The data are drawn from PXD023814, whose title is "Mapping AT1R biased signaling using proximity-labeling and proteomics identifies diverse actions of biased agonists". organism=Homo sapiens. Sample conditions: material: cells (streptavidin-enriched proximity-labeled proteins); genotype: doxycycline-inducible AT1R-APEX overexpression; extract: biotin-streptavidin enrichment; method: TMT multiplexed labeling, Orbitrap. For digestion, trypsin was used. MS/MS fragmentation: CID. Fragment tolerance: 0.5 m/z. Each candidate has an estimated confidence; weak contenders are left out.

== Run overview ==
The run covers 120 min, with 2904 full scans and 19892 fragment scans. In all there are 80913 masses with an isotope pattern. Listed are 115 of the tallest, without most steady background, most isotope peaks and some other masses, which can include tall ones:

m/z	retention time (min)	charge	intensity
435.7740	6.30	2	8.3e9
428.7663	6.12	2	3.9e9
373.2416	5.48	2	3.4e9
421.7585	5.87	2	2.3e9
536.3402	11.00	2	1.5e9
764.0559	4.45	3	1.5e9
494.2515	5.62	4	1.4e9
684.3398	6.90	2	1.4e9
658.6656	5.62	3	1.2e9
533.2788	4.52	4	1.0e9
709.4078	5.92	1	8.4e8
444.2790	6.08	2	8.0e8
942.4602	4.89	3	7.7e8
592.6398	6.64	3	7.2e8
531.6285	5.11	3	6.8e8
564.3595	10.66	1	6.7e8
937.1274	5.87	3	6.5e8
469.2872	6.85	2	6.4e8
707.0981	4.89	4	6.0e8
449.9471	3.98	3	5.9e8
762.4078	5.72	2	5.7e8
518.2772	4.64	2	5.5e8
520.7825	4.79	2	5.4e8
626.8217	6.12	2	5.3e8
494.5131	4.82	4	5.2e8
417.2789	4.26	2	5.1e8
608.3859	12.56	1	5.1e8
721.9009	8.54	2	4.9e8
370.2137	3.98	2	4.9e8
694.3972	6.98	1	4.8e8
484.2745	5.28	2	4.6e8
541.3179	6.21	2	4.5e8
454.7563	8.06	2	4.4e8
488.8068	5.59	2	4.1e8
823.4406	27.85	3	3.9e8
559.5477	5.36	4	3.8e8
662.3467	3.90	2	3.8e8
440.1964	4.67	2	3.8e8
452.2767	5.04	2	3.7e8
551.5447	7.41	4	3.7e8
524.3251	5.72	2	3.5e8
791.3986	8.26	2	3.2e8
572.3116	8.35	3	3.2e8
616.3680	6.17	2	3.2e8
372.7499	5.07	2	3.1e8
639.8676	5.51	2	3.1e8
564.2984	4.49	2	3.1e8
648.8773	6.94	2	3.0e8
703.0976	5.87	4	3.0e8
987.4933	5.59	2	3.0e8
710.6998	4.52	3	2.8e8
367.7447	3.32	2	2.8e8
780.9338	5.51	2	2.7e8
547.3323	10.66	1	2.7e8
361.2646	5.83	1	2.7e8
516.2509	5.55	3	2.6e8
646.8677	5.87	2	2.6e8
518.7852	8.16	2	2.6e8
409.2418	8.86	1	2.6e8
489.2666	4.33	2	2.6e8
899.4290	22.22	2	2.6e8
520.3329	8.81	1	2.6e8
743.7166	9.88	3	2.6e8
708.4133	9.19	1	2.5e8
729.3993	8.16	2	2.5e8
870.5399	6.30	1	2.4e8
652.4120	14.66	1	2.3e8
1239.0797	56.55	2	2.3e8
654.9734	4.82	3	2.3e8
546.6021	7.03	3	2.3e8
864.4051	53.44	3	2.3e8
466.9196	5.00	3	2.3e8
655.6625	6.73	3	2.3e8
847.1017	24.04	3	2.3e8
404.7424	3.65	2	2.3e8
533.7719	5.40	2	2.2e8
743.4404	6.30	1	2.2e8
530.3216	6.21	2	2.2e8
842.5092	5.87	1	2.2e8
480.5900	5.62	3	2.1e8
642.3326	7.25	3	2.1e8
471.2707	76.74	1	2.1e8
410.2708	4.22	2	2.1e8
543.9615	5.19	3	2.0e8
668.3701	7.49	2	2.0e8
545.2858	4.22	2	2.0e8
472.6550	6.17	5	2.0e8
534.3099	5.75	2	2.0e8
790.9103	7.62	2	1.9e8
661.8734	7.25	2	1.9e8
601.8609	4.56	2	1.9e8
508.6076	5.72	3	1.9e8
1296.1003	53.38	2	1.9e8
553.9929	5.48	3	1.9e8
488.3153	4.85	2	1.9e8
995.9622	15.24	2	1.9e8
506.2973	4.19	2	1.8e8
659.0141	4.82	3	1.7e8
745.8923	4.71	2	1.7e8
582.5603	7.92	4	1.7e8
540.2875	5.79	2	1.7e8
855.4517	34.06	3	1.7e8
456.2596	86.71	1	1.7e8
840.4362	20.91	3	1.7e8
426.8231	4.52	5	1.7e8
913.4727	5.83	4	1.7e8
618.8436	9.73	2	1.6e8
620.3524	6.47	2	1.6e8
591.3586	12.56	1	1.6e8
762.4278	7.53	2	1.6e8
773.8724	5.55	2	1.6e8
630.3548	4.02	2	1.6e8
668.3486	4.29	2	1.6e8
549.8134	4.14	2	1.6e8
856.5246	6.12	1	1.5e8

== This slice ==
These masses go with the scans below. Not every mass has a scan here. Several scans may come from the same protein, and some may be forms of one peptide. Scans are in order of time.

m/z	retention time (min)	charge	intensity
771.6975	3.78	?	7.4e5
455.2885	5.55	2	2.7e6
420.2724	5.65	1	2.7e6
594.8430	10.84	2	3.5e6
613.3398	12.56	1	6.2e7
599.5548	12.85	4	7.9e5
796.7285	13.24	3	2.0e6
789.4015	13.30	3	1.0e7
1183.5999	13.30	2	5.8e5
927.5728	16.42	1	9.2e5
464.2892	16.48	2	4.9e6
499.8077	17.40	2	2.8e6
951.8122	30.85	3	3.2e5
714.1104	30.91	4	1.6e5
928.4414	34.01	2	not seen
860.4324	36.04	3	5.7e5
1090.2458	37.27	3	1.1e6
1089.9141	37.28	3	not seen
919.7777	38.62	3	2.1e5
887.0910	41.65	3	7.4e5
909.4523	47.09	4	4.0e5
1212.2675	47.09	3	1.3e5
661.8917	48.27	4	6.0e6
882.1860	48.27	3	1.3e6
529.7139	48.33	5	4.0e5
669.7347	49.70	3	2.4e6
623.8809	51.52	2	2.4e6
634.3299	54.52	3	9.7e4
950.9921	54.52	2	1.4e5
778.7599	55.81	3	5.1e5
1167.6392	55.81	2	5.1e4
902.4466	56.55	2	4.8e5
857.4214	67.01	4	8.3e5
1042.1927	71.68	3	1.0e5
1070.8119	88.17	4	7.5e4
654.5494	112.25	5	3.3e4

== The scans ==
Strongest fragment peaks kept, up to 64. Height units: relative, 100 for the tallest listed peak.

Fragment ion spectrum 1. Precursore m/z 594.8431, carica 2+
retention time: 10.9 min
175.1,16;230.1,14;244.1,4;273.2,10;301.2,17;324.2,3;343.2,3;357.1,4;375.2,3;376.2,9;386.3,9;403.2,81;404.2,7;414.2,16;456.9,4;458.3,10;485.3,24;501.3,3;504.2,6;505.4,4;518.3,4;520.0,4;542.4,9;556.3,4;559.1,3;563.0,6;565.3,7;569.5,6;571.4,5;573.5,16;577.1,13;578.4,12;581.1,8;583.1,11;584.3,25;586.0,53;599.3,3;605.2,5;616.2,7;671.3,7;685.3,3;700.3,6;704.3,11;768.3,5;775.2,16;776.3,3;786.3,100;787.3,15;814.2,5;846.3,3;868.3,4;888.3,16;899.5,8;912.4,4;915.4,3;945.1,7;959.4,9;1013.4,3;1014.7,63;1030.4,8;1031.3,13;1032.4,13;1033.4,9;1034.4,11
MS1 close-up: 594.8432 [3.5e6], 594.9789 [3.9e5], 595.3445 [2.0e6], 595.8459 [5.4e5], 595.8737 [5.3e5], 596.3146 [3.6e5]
Best hit: (+229.16)-ALAVSDLN(+0.98)R
How sure: 0.99
Next best: -
Identified fragments: 175.1 [y1], 403.2 [y3], 518.3 [y4], 605.2 [y5], 704.3 [y6], 775.2 [y7], 888.3 [y8], 301.2 [b1], 414.2 [b2], 485.3 [b3], 584.3 [b4], 671.3 [b5], 786.3 [b6], 899.5 [b7], 1014.7 [b8], 273.2 [a1], 386.3 [a2], 556.3 [a4], 586.0 [precursor-H2O++], 404.2 [y3 13C], 776.3 [y7 13C], 787.3 [b6 13C]

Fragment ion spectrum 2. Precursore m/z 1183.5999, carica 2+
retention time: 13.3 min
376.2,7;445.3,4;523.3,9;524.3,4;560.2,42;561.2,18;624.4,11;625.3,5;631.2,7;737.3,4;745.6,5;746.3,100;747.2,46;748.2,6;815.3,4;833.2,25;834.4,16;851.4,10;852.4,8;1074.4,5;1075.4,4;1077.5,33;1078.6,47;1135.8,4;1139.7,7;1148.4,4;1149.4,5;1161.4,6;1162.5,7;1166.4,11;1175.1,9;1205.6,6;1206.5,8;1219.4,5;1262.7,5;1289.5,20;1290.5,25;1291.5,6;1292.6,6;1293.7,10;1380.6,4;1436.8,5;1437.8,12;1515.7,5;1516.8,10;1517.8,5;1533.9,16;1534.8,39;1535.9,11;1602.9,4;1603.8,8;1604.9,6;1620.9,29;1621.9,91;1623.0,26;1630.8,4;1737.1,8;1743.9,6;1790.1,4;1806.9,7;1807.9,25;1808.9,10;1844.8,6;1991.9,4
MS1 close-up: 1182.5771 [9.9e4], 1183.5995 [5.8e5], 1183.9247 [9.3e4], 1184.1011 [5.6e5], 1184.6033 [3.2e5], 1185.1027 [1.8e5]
Best hit: (+229.16)-SQDADSPGSSGAPENLTFK(+229.16)
How sure: 0.99
Next best: -
Identified fragments: 376.2 [y1], 523.3 [y2], 624.4 [y3], 737.3 [y4], 851.4 [y5], 1077.5 [y7], 1205.6 [y9], 1292.6 [y10], 1436.8 [y12], 1533.9 [y13], 1620.9 [y14], 1806.9 [y16], 445.3 [b2], 560.2 [b3], 631.2 [b4], 746.3 [b5], 833.2 [b6], 1074.4 [b9], 1161.4 [b10], 1289.5 [b12], 1516.8 [y13-NH3], 1602.9 [y14-H2O], 1603.8 [y14-NH3], 815.3 [b6-H2O], 524.3 [y2 13C], 561.2 [b3 13C], 625.3 [y3 13C], 747.2 [b5 13C], 1517.8 [y13-NH3 13C], 1604.9 [y14-NH3 13C]

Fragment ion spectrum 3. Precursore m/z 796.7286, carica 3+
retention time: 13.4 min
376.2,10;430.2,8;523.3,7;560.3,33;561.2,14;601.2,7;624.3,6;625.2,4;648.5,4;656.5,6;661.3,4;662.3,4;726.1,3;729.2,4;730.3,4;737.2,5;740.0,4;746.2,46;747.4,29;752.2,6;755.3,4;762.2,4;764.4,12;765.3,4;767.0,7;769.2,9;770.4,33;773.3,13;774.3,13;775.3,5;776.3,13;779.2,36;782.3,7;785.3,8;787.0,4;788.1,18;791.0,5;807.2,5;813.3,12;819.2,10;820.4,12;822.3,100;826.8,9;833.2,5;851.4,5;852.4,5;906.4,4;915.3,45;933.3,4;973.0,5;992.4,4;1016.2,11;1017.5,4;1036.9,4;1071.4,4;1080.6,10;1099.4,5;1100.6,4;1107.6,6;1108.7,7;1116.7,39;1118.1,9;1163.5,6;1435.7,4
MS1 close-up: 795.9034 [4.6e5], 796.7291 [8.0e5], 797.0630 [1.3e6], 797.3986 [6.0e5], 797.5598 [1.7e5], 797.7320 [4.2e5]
Compared with scan 2, the neutral mass is about 21.98 Da heavier. The peaks in common include scan 2's b3, b5, b6, y1, y2, y3 and y5.
Best hit: (+229.16)-SQDADSPGSSGAPENLTFK(+229.16) with a sodium ion in place of a proton (+21.982 Da) (unlocalised)
How sure: 0.90
Next best: -
Identified fragments: 376.2 [y1], 523.3 [y2], 624.3 [y3], 851.4 [y5], 822.3 [y14++], 915.3 [y16++], 560.3 [b3], 746.2 [b5], 833.2 [b6], 826.8 [b15++], 729.2 [b5-NH3], 813.3 [y14-H2O++ or y14-NH3++], 561.2 [b3 13C]

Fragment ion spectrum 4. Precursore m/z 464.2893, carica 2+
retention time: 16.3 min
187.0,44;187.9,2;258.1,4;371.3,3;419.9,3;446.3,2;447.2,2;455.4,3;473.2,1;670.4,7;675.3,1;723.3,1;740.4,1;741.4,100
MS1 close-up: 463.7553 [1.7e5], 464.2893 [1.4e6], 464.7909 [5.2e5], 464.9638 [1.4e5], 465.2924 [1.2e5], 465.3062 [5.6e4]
Best hit: (+229.16)-VVEIAPA
How sure: 0.98
Next best: -
Identified fragments: 187.0 [y2], 258.1 [y3], 371.3 [y4], 670.4 [b4], 741.4 [b5], 455.4 [precursor-H2O++]

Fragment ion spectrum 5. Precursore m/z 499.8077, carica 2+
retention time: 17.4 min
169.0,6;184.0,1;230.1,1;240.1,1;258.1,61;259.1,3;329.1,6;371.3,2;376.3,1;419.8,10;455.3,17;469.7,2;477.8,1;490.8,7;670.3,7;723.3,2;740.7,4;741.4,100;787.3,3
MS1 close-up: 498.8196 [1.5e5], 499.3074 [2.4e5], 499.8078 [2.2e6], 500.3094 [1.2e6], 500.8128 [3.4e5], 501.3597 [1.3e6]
Best hit: (+229.16)-VVEIAPAA
How sure: 0.80
Next best: something unlisted (0.20)
Identified fragments: 258.1 [y3], 741.4 [b5], 240.1 [y3-H2O], 490.8 [precursor-H2O++]

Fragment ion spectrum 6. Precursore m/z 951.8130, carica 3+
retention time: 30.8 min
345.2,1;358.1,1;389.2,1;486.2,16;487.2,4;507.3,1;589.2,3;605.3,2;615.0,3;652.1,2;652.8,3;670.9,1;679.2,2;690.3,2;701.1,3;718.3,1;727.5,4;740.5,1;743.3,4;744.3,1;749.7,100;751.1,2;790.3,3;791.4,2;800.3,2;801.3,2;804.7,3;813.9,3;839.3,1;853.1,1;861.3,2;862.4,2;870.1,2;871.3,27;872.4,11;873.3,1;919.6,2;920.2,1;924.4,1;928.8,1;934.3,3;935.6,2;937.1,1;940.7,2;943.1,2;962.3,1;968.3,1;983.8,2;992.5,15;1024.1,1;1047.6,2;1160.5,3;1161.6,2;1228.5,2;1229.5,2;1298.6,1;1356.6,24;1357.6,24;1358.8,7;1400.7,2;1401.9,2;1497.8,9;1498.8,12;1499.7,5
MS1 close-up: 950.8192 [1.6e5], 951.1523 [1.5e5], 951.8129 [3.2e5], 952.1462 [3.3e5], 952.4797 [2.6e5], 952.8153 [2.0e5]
Best hit: (+229.16)-DEDPNAPPYQPPPPFTAPMEGK(+229.16)
How sure: 0.99
Next best: -
Identified fragments: 790.3 [y5], 861.3 [y6], 652.8 [y10++], 1400.7 [y11], 701.1 [y11++], 1497.8 [y12], 749.7 [y12++], 813.9 [y13++], 992.5 [y16++], 589.2 [b3], 800.3 [b5], 871.3 [b6], 1356.6 [b10], 727.5 [b11++], 934.3 [y15-H2O++], 862.4 [y6 13C], 872.4 [b6 13C], 1357.6 [b10 13C]

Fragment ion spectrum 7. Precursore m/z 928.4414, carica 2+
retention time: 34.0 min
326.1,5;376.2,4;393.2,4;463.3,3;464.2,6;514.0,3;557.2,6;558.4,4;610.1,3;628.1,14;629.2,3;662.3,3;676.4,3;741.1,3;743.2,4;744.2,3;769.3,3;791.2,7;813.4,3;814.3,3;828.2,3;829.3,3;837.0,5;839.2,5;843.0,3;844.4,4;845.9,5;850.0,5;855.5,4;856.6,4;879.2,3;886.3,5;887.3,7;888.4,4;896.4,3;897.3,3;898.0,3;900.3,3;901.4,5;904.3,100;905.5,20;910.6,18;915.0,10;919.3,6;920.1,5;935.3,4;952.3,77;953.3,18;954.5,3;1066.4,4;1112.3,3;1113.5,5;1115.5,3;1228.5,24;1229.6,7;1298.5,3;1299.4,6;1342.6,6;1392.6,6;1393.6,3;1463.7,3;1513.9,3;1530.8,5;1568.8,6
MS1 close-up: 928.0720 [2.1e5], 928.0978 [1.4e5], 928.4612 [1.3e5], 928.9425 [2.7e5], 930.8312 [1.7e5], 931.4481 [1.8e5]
Best hit: (+229.16)-YAPDDIPNINSTC(+57.02)F
How sure: 0.99
Next best: -
Identified fragments: 326.1 [y2], 514.0 [y4], 628.1 [y5], 741.1 [y6], 952.3 [y8], 1392.6 [y12], 1463.7 [y13], 393.2 [b1], 464.2 [b2], 676.4 [b4], 791.2 [b5], 904.3 [b6], 1115.5 [b8], 1228.5 [b9], 1342.6 [b10], 1530.8 [b12], 610.1 [y5-H2O], 935.3 [y8-NH3], 886.3 [b6-H2O], 629.2 [y5 13C], 905.5 [b6 13C], 953.3 [y8 13C], 1229.6 [b9 13C], 1393.6 [y12 13C]

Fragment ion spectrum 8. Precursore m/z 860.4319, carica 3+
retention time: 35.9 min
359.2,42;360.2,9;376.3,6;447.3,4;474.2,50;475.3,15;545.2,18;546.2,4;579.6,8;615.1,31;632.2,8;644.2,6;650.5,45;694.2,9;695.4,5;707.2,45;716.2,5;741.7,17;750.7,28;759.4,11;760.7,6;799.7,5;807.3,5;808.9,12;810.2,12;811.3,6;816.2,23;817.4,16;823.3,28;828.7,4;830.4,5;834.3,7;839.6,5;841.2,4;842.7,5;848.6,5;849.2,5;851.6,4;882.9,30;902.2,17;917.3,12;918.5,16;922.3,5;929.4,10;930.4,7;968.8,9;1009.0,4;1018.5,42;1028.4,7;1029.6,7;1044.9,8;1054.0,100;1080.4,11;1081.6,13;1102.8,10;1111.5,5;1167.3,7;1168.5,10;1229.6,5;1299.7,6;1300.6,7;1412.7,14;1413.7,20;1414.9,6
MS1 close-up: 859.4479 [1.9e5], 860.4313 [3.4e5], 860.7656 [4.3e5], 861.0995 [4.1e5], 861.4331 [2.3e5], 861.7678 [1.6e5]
Best hit: (+229.16)-EAAGSAGGVVEAAISYTGDVADPSR
How sure: 0.99
Next best: -
Identified fragments: 474.2 [y4], 545.2 [y5], 644.2 [y6], 759.4 [y7], 816.2 [y8], 917.3 [y9], 1080.4 [y10], 1167.3 [y11], 716.2 [b6], 830.4 [b8], 929.4 [b9], 1028.4 [b10], 615.1 [b12++], 1299.7 [b13], 650.5 [b13++], 1412.7 [b14], 707.2 [b14++], 750.7 [b15++], 882.9 [b17++], 968.8 [b19++], 1018.5 [b20++], 1054.0 [b21++], 1009.0 [b20-H2O++], 359.2 [y3 or b1], 475.3 [y4 13C], 546.2 [y5 13C], 930.4 [b9 13C]

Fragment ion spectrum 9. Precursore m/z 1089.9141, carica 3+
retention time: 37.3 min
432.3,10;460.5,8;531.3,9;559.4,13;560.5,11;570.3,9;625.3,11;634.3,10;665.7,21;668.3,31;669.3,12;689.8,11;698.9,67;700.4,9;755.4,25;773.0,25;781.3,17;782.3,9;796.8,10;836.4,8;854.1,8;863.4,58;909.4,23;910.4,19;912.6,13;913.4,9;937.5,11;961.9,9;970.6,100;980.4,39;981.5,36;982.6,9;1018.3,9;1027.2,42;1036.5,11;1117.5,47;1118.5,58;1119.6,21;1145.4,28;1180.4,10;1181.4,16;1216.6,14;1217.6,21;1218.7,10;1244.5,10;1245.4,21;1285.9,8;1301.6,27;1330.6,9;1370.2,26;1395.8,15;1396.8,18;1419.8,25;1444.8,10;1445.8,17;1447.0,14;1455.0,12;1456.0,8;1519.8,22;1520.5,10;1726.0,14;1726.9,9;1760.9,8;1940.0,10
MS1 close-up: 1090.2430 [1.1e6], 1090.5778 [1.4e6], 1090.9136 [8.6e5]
Best hit: (+229.16)-LQVEHTVTEEITDVDLVHAQIHVAEGR
How sure: 0.99
Next best: -
Identified fragments: 432.3 [y4], 531.3 [y5], 668.3 [y6], 781.3 [y7], 909.4 [y8], 980.4 [y9], 1117.5 [y10], 559.4 [y10++], 1216.6 [y11], 1444.8 [y13], 570.3 [b3], 836.4 [b5], 937.5 [b6], 1036.5 [b7], 634.3 [b9++], 1395.8 [b10], 755.4 [b11++], 863.4 [b13++], 912.6 [b14++], 1180.4 [b19++], 1244.5 [b20++], 460.5 [b6-H2O++], 854.1 [b13-H2O++], 669.3 [y6 13C], 782.3 [y7 13C]

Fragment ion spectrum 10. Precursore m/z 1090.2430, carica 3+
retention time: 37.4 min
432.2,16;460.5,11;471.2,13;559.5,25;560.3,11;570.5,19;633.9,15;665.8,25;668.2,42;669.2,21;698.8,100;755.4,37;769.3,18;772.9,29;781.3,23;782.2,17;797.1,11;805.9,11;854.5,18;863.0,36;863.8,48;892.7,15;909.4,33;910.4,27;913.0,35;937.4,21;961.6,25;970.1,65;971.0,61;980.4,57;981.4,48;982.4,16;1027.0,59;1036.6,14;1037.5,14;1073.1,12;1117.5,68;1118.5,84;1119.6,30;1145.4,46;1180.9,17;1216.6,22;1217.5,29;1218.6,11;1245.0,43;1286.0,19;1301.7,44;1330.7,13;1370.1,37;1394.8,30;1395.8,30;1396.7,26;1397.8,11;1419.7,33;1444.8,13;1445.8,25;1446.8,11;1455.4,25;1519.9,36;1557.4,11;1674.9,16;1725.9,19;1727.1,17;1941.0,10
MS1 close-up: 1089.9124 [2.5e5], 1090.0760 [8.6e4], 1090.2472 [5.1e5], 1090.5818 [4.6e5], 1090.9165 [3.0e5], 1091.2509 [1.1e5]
Best hit: (+229.16)-LQVEHTVTEEITDVDLVHAQ(+0.98)IHVAEGR
How sure: 0.35
Next best: something unlisted (0.65)
Identified fragments: 432.2 [y4], 668.2 [y6], 781.3 [y7], 910.4 [y8], 981.4 [y9], 1118.5 [y10], 1217.5 [y11], 1330.7 [y12], 665.8 [y12++], 772.9 [y14++], 1117.5 [y20++], 1286.0 [y23++], 471.2 [b2], 570.5 [b3], 1036.6 [b7], 633.9 [b9++], 698.8 [b10++], 755.4 [b11++], 863.0 [b13++], 970.1 [b15++], 1027.0 [b16++], 1245.0 [b20++], 1370.1 [b22++], 1419.7 [b23++], 805.9 [b12++ or y22-H2O+++], 937.4 [b6 or y17++], 1445.8 [y13 or b24-H2O++], 669.2 [y6 13C], 982.4 [y9 13C], 1218.6 [y11 13C]

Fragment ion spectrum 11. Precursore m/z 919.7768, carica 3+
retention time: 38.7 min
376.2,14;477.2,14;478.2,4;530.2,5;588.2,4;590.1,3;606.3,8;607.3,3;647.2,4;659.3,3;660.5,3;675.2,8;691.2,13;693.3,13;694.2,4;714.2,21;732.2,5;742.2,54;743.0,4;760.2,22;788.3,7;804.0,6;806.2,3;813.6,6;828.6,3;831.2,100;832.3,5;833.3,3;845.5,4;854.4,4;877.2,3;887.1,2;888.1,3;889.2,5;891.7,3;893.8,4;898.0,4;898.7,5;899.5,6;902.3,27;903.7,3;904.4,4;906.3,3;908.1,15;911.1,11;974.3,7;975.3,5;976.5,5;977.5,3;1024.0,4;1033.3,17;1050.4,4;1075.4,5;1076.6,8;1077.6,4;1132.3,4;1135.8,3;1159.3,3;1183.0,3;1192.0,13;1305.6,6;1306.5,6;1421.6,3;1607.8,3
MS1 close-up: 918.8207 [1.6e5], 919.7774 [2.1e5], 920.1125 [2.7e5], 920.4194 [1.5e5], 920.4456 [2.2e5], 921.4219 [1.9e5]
Best hit: (+229.16)-NSVEEWTTEDWTEDLSETK(+229.16)
How sure: 0.99
Next best: -
Identified fragments: 376.2 [y1], 477.2 [y2], 606.3 [y3], 693.3 [y4], 1050.4 [y7], 530.2 [b3], 659.3 [b4], 788.3 [b5], 974.3 [b6], 1075.4 [b7], 1305.6 [b9], 854.4 [b12++], 1033.3 [b15++], 1076.6 [b16++], 1192.0 [b18++], 904.4 [y6-NH3], 1024.0 [b15-H2O++], 478.2 [y2 13C], 607.3 [y3 13C], 694.2 [y4 13C], 975.3 [b6 13C]

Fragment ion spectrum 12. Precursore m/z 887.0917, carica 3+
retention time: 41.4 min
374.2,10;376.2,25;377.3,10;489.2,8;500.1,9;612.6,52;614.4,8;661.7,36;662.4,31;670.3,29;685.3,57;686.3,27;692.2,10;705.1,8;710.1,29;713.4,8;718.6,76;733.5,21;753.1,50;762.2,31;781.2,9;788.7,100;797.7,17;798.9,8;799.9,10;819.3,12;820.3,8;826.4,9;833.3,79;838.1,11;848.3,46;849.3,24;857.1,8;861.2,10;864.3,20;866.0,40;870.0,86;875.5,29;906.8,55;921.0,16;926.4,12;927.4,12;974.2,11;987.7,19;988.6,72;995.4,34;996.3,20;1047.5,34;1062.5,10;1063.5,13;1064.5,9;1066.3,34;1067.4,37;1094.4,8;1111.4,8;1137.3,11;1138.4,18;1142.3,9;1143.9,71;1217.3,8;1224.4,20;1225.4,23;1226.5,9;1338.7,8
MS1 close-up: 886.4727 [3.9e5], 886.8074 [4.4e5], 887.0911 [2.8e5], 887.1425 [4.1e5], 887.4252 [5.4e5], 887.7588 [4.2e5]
Best hit: (+229.16)-HGEEVTPEDVLSAAM(+15.99)YPDVFAH
How sure: 0.99
Next best: -
Identified fragments: 374.2 [y3], 685.3 [y6], 848.3 [y7], 995.4 [y8], 1066.3 [y9], 1137.3 [y10], 1224.4 [y11], 781.2 [b5], 661.7 [b10++], 762.2 [b12++], 797.7 [b13++], 833.3 [b14++], 906.8 [b15++], 1094.4 [b18++], 1143.9 [b19++], 1217.3 [b20++], 864.3 [b6-H2O], 612.6 [y11++ or b9++], 718.6 [b11++ or y13++], 686.3 [y6 13C], 849.3 [y7 13C], 996.3 [y8 13C]

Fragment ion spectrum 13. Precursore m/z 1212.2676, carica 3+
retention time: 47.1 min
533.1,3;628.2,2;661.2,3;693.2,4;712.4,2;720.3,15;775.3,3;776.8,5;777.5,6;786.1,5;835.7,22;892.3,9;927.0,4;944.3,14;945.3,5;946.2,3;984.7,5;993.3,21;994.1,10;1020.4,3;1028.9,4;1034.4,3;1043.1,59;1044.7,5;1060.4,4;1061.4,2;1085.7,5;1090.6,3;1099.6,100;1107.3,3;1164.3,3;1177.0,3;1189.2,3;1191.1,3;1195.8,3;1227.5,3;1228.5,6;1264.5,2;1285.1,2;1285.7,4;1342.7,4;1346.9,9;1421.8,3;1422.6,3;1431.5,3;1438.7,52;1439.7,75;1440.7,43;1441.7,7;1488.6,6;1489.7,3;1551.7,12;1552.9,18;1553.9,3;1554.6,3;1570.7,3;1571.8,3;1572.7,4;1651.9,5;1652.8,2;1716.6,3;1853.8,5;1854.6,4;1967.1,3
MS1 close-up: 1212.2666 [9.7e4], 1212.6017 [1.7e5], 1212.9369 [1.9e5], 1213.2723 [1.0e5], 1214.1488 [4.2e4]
Best hit: (+229.16)-DNPHFENGETSIVISDVLPGGPADGLLQENDR
How sure: 0.90
Next best: -
Identified fragments: 533.1 [y4], 661.2 [y5], 944.3 [y8], 1227.5 [y11], 1438.7 [y14], 1551.7 [y15], 927.0 [y18++], 693.2 [b4], 1570.7 [b12], 835.7 [b13++], 892.3 [b14++], 993.3 [b16++], 1439.7 [b11-H2O], 1552.9 [b12-H2O], 720.3 [y14++ or b11-H2O++], 945.3 [y8 13C], 1440.7 [b11-H2O 13C], 1553.9 [b12-H2O 13C], 1571.8 [b12 13C]

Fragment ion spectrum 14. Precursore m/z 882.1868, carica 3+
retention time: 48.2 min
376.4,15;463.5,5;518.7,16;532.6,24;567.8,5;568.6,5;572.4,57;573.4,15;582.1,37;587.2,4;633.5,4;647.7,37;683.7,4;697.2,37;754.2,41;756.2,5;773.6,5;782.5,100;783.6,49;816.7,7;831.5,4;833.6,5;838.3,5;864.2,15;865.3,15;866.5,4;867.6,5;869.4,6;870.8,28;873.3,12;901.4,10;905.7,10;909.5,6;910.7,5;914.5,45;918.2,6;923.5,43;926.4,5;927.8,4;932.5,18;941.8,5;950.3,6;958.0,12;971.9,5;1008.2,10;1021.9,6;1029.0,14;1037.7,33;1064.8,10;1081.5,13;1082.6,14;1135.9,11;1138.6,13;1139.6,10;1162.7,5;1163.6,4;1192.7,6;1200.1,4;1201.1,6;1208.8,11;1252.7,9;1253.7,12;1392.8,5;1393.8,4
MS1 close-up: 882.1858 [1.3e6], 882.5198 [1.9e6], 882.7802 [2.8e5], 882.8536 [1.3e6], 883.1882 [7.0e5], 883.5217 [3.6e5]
Best hit: (+229.16)-LLHYLGHVMVNGPTTPIPVK(+229.16)
How sure: 0.99
Next best: -
Identified fragments: 376.4 [y1], 572.4 [y3], 782.5 [y5], 1081.5 [y8], 1138.6 [y9], 1252.7 [y10], 869.4 [b5], 926.4 [b6], 1162.7 [b8], 582.1 [b8++], 647.7 [b9++], 1392.8 [b10], 697.2 [b10++], 754.2 [b11++], 932.5 [b15++], 923.5 [b15-H2O++ or b15-NH3++], 573.4 [y3 13C], 783.6 [y5 13C], 1139.6 [y9 13C], 1163.6 [b8 13C], 1393.8 [b10 13C]

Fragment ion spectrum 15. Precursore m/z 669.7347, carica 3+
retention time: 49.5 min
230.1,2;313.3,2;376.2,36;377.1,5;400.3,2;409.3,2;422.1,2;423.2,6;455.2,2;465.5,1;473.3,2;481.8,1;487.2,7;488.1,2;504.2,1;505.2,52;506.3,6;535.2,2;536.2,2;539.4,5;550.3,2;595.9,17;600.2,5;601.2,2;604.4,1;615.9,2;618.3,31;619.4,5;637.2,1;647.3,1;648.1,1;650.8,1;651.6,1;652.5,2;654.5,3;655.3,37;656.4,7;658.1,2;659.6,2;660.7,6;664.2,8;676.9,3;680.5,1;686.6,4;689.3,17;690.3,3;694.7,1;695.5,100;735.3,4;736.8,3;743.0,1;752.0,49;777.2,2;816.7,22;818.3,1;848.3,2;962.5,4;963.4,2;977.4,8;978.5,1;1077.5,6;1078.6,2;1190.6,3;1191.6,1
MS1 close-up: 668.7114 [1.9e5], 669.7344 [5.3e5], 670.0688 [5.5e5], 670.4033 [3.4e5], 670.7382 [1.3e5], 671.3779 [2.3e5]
Best hit: (+229.16)-PGASLPPLDLQALEK(+229.16)
How sure: 0.99
Next best: -
Identified fragments: 376.2 [y1], 505.2 [y2], 618.3 [y3], 689.3 [y4], 676.9 [y10++], 655.3 [b5], 962.5 [b8], 1077.5 [b9], 539.4 [b9++], 1190.6 [b10], 595.9 [b10++], 695.5 [b12++], 752.0 [b13++], 816.7 [b14++], 487.2 [y2-H2O], 600.2 [y3-H2O], 377.1 [y1 13C], 488.1 [y2-H2O 13C], 506.3 [y2 13C], 601.2 [y3-H2O 13C], 619.4 [y3 13C], 656.4 [b5 13C], 690.3 [y4 13C], 963.4 [b8 13C], 1078.6 [b9 13C], 1191.6 [b10 13C]

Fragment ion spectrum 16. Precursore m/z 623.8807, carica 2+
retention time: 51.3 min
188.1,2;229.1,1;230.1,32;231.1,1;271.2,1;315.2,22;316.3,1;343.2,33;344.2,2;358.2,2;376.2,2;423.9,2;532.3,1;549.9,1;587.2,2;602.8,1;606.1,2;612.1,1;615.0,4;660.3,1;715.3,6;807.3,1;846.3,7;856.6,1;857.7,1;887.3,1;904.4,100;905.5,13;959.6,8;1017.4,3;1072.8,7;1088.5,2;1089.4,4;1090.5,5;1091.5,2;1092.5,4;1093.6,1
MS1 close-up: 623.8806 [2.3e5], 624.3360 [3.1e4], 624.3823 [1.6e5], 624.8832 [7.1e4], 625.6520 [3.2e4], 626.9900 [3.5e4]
Best hit: (+229.16)-IPFQMLLR
How sure: 0.99
Next best: -
Identified fragments: 904.4 [y7], 343.2 [b1], 715.3 [b4], 846.3 [b5], 959.6 [b6], 1072.8 [b7], 315.2 [a1], 615.0 [precursor-H2O++], 905.5 [y7 13C]

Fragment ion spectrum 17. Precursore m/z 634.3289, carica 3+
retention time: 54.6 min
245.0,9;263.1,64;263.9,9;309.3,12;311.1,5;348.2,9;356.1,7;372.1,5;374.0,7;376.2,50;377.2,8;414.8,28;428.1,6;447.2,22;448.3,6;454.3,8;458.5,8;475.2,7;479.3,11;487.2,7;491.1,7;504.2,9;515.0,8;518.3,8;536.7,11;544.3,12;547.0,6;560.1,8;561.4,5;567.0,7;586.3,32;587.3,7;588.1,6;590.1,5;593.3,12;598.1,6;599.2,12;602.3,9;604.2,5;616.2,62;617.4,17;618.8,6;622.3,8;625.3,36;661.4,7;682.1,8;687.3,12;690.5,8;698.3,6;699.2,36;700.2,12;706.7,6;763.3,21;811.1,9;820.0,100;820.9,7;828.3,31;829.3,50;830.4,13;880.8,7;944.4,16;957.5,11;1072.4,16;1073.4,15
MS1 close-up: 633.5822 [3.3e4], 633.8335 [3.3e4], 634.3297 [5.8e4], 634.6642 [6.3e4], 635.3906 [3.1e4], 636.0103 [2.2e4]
Best hit: (+229.16)-EVQLEEDPDLQLPF
How sure: 0.99
Next best: -
Identified fragments: 263.1 [y2], 376.2 [y3], 504.2 [y4], 829.3 [y7], 944.4 [y8], 586.3 [b3], 828.3 [b5], 414.8 [b5++], 957.5 [b6], 479.3 [b6++], 1072.4 [b7], 536.7 [b7++], 763.3 [b11++], 820.0 [b12++], 245.0 [y2-H2O], 487.2 [y4-NH3], 599.2 [y5-H2O], 690.5 [b10-H2O++], 699.2 [b10++ or b4], 377.2 [y3 13C], 587.3 [b3 13C], 830.4 [y7 13C]

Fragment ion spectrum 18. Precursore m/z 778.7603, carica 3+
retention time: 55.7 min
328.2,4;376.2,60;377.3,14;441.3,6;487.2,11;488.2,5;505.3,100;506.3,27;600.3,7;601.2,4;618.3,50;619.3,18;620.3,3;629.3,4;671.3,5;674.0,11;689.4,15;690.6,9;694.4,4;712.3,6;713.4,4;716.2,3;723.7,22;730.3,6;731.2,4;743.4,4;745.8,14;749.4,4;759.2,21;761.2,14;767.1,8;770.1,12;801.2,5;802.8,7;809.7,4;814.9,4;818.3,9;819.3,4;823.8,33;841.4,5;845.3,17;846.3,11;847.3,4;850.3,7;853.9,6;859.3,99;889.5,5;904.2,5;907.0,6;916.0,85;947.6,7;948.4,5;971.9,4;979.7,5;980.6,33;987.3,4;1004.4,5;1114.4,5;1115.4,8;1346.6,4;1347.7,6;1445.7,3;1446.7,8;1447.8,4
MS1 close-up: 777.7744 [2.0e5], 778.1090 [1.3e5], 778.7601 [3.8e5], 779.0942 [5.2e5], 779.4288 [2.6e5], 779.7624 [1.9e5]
Best hit: TILLSTTDPADFAVAEALEK(+229.16)
How sure: 0.99
Next best: -
Identified fragments: 376.2 [y1], 505.3 [y2], 618.3 [y3], 689.4 [y4], 818.3 [y5], 889.5 [y6], 745.8 [y12++], 802.8 [y13++], 947.6 [y16++], 328.2 [b3], 441.3 [b4], 629.3 [b6], 730.3 [b7], 845.3 [b8], 1346.6 [b13], 674.0 [b13++], 1445.7 [b14], 723.7 [b14++], 759.2 [b15++], 823.8 [b16++], 859.3 [b17++], 916.0 [b18++], 487.2 [y2-H2O], 600.3 [y3-H2O], 671.3 [y4-H2O], 712.3 [b7-H2O], 377.3 [y1 13C], 488.2 [y2-H2O 13C], 506.3 [y2 13C], 619.3 [y3 13C], 819.3 [y5 13C], 846.3 [b8 13C]

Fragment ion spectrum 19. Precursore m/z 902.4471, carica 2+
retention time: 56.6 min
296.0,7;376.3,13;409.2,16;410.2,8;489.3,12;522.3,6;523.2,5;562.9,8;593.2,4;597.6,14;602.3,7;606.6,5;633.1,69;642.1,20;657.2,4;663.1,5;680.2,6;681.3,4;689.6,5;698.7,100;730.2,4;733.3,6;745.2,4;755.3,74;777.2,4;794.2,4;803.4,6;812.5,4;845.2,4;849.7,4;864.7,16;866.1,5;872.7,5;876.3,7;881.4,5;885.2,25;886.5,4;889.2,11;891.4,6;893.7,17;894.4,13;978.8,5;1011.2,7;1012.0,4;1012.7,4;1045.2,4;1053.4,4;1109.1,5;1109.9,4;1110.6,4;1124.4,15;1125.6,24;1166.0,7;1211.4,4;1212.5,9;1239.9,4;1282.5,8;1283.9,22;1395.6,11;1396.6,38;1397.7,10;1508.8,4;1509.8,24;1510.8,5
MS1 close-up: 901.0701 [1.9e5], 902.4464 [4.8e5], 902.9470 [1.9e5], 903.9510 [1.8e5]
Best hit: (+229.16)-ESSEDSFLSAIINY
How sure: 0.99
Next best: -
Identified fragments: 296.0 [y2], 409.2 [y3], 522.3 [y4], 593.2 [y5], 680.2 [y6], 777.2 [b5], 1011.2 [b7], 1124.4 [b8], 1211.4 [b9], 1282.5 [b10], 1395.6 [b11], 1508.8 [b12], 1125.6 [y10-NH3], 893.7 [precursor-H2O++], 894.4 [precursor-NH3++]

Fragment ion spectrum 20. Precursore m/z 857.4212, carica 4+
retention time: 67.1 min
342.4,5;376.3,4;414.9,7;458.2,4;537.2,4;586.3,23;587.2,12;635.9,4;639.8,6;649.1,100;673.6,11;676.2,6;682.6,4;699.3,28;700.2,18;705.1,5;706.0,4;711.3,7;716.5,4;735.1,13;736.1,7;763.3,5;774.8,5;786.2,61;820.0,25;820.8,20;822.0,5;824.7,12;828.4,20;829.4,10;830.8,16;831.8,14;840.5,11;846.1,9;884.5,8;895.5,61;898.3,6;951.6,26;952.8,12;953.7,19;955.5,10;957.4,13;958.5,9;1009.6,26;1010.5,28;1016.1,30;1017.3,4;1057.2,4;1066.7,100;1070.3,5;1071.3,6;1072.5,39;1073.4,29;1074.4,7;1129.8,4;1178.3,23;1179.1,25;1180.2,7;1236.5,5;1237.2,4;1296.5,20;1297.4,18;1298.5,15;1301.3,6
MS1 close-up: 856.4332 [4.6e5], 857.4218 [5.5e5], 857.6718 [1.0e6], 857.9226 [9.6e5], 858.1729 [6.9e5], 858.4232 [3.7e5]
Best hit: no confident match

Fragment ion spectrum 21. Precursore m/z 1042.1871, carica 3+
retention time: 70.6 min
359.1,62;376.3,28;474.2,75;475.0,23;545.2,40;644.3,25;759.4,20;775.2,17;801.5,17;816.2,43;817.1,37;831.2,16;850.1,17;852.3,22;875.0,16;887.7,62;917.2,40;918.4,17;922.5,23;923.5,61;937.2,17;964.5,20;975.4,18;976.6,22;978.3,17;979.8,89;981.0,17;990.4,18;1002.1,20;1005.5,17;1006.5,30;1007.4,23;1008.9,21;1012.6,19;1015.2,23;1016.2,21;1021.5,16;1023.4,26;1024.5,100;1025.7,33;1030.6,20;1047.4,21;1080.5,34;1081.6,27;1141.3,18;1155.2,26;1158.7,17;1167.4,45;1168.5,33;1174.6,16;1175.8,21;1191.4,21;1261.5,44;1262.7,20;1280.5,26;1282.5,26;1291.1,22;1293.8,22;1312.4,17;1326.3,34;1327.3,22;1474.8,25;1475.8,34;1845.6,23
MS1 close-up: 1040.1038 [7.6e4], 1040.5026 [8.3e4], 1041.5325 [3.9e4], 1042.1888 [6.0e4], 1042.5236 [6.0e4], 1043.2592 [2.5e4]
Relative to scan 8, this peptide measures about 545.27 Da heavier. Recurring here: that scan's y5, y7, y8, y9, y10 and y11. Shifted by that mass, divided by the ion's charge: that scan's b6 to 1261.5 (b11 here), b9 to 1474.8 (b14 here), b12++ to 887.7 (b17++ here), b14++ to 979.8 (b19++ here), b15++ to 1023.4 (b20++ here).
Best hit: (+229.16)-MLLGMEAAGSAGGVVEAAISYTGDVADPSR
How sure: 0.99
Next best: -
Identified fragments: 359.1 [y3], 545.2 [y5], 759.4 [y7], 816.2 [y8], 917.2 [y9], 1080.5 [y10], 1167.4 [y11], 1280.5 [y12], 1175.8 [y25++], 775.2 [b5], 975.4 [b7], 1261.5 [b11], 1474.8 [b14], 852.3 [b16++], 887.7 [b17++], 979.8 [b19++], 1023.4 [b20++], 1155.2 [b22++], 1291.1 [b25++], 1475.8 [b29++], 1174.6 [b23-H2O++], 474.2 [y4 or b2], 644.3 [y6 or b4], 1326.3 [b26++ or y28++], 1081.6 [y10 13C], 1168.5 [y11 13C]

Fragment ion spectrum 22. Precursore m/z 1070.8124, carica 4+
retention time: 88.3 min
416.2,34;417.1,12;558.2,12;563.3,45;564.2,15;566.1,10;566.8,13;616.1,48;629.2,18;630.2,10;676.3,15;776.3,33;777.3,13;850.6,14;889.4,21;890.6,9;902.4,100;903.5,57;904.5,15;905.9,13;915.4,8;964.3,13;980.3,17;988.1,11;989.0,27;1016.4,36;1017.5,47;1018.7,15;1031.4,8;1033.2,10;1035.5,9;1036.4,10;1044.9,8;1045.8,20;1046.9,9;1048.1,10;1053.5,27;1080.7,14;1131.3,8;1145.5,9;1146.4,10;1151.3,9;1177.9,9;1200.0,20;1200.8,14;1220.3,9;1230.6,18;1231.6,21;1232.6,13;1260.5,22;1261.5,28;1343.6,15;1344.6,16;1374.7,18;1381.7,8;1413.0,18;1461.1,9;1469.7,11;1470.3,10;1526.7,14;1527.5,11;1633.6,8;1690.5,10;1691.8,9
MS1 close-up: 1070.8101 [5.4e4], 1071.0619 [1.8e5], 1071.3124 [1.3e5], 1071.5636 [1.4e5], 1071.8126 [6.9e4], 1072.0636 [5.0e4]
Best hit: (+229.16)-TNIAFLQNVLNNQQFLAGTVDTQFIDENPELFQLR
How sure: 0.90
Next best: -
Identified fragments: 416.2 [y3], 563.3 [y4], 676.3 [y5], 902.4 [y7], 1016.4 [y8], 1145.5 [y9], 1260.5 [y10], 1033.2 [y17++], 558.2 [b3], 629.2 [b4], 776.3 [b5], 889.4 [b6], 1017.5 [b7], 1230.6 [b9], 1343.6 [b10], 988.1 [b15++], 564.2 [y4 13C], 630.2 [b4 13C], 777.3 [b5 13C], 890.6 [b6 13C], 903.5 [y7 13C], 1018.7 [b7 13C], 1344.6 [b10 13C]

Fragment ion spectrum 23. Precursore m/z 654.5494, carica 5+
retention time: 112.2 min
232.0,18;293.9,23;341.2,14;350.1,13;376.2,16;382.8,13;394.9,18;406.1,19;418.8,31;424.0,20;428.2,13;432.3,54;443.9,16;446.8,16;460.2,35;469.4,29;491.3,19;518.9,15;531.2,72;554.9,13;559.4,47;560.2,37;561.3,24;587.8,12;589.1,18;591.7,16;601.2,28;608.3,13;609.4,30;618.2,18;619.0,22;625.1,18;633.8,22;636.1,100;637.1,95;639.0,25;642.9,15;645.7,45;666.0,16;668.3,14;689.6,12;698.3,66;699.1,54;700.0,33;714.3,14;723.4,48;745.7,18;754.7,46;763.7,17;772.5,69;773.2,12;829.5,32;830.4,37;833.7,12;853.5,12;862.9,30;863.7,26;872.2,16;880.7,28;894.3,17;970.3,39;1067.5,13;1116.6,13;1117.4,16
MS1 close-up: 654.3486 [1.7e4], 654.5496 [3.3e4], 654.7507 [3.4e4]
Best hit: (+229.16)-LQVEHTVTEEITDVDLVHAQIHVAEGR with an M+1 precursor
How sure: 0.80
Next best: (+229.16)-LQVEHTVTEEITDVDLVHAQ(+0.98)IHVAEGR (0.05)
The 1 Da shift has two readings: isotope or deamidation.
Identified fragments for the leading candidate: 232.0 [y2], 432.3 [y4], 531.2 [y5], 668.3 [y6], 1117.4 [y10], 559.4 [y10++], 772.5 [y14++], 830.4 [y15++], 880.7 [y16++], 1116.6 [y20++], 418.8 [b5++], 469.4 [b6++], 518.9 [b7++], 633.8 [b9++], 698.3 [b10++], 862.9 [b13++], 970.3 [b15++]

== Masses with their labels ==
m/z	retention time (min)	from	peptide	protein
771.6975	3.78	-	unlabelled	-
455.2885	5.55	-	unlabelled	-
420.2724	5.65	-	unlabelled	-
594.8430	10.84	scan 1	(+229.16)-ALAVSDLN(+0.98)R	PC
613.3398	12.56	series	probably an ethoxylated polymer, one of a series with steps of C2H4O	-
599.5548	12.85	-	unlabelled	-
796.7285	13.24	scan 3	(+229.16)-SQDADSPGSSGAPENLTFK(+229.16) + a sodium ion in place of a proton (+21.982 Da) (site open)	AFDN
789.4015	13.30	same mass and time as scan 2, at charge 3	(+229.16)-SQDADSPGSSGAPENLTFK(+229.16)	AFDN
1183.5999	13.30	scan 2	(+229.16)-SQDADSPGSSGAPENLTFK(+229.16)	AFDN
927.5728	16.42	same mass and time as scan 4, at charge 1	(+229.16)-VVEIAPA	PC
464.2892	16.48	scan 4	(+229.16)-VVEIAPA	PC
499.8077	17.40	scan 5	(+229.16)-VVEIAPAA (uncertain)	PC, if the peptide is right
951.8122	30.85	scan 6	(+229.16)-DEDPNAPPYQPPPPFTAPMEGK(+229.16)	DAG1
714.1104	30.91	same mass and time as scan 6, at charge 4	(+229.16)-DEDPNAPPYQPPPPFTAPMEGK(+229.16)	DAG1
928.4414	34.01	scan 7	(+229.16)-YAPDDIPNINSTC(+57.02)F	AFDN
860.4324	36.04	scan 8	(+229.16)-EAAGSAGGVVEAAISYTGDVADPSR	PC
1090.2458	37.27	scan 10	(+229.16)-LQVEHTVTEEITDVDLVHAQ(+0.98)IHVAEGR (only a guess)	PC, if the peptide is right
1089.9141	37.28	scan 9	(+229.16)-LQVEHTVTEEITDVDLVHAQIHVAEGR	PC
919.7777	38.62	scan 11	(+229.16)-NSVEEWTTEDWTEDLSETK(+229.16)	UBAP2
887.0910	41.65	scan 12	(+229.16)-HGEEVTPEDVLSAAM(+15.99)YPDVFAH	PC
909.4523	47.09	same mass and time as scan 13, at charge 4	(+229.16)-DNPHFENGETSIVISDVLPGGPADGLLQENDR	TJP2
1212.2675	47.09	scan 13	(+229.16)-DNPHFENGETSIVISDVLPGGPADGLLQENDR	TJP2
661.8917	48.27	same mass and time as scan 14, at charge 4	(+229.16)-LLHYLGHVMVNGPTTPIPVK(+229.16)	PC
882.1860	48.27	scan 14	(+229.16)-LLHYLGHVMVNGPTTPIPVK(+229.16)	PC
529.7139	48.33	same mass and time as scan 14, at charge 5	(+229.16)-LLHYLGHVMVNGPTTPIPVK(+229.16)	PC
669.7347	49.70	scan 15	(+229.16)-PGASLPPLDLQALEK(+229.16)	PC
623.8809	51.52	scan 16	(+229.16)-IPFQMLLR	PC
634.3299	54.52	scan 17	(+229.16)-EVQLEEDPDLQLPF	AFDN
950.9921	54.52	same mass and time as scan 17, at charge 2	(+229.16)-EVQLEEDPDLQLPF	AFDN
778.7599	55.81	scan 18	TILLSTTDPADFAVAEALEK(+229.16)	AFDN
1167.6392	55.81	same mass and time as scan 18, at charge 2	TILLSTTDPADFAVAEALEK(+229.16)	AFDN
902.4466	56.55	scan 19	(+229.16)-ESSEDSFLSAIINY	AFDN
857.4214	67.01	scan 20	unlabelled	-
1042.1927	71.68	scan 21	(+229.16)-MLLGMEAAGSAGGVVEAAISYTGDVADPSR	PC
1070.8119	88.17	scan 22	(+229.16)-TNIAFLQNVLNNQQFLAGTVDTQFIDENPELFQLR	PC
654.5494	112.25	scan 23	(+229.16)-LQVEHTVTEEITDVDLVHAQIHVAEGR with an M+1 precursor (uncertain)	PC

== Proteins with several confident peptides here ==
- Scans 1, 4, 8, 9, 12, 14, 15, 16, 21, 22 and 23: 10 peptides of Pyruvate carboxylase, mitochondrial (PC, P11498). These scans cover residues 274-280, 329-355, 457-491, 500-519, 637-644, 686-715, 978-992, 998-1019 and 1062-1070 of its 1178 residues. Scans 5 and 10 may belong here too.
- Scans 2, 3, 7, 17, 18 and 19: 5 peptides of Afadin (AFDN, P55196). These scans cover residues 265-284, 609-622, 858-871, 920-933 and 1774-1792 of its 1824 residues.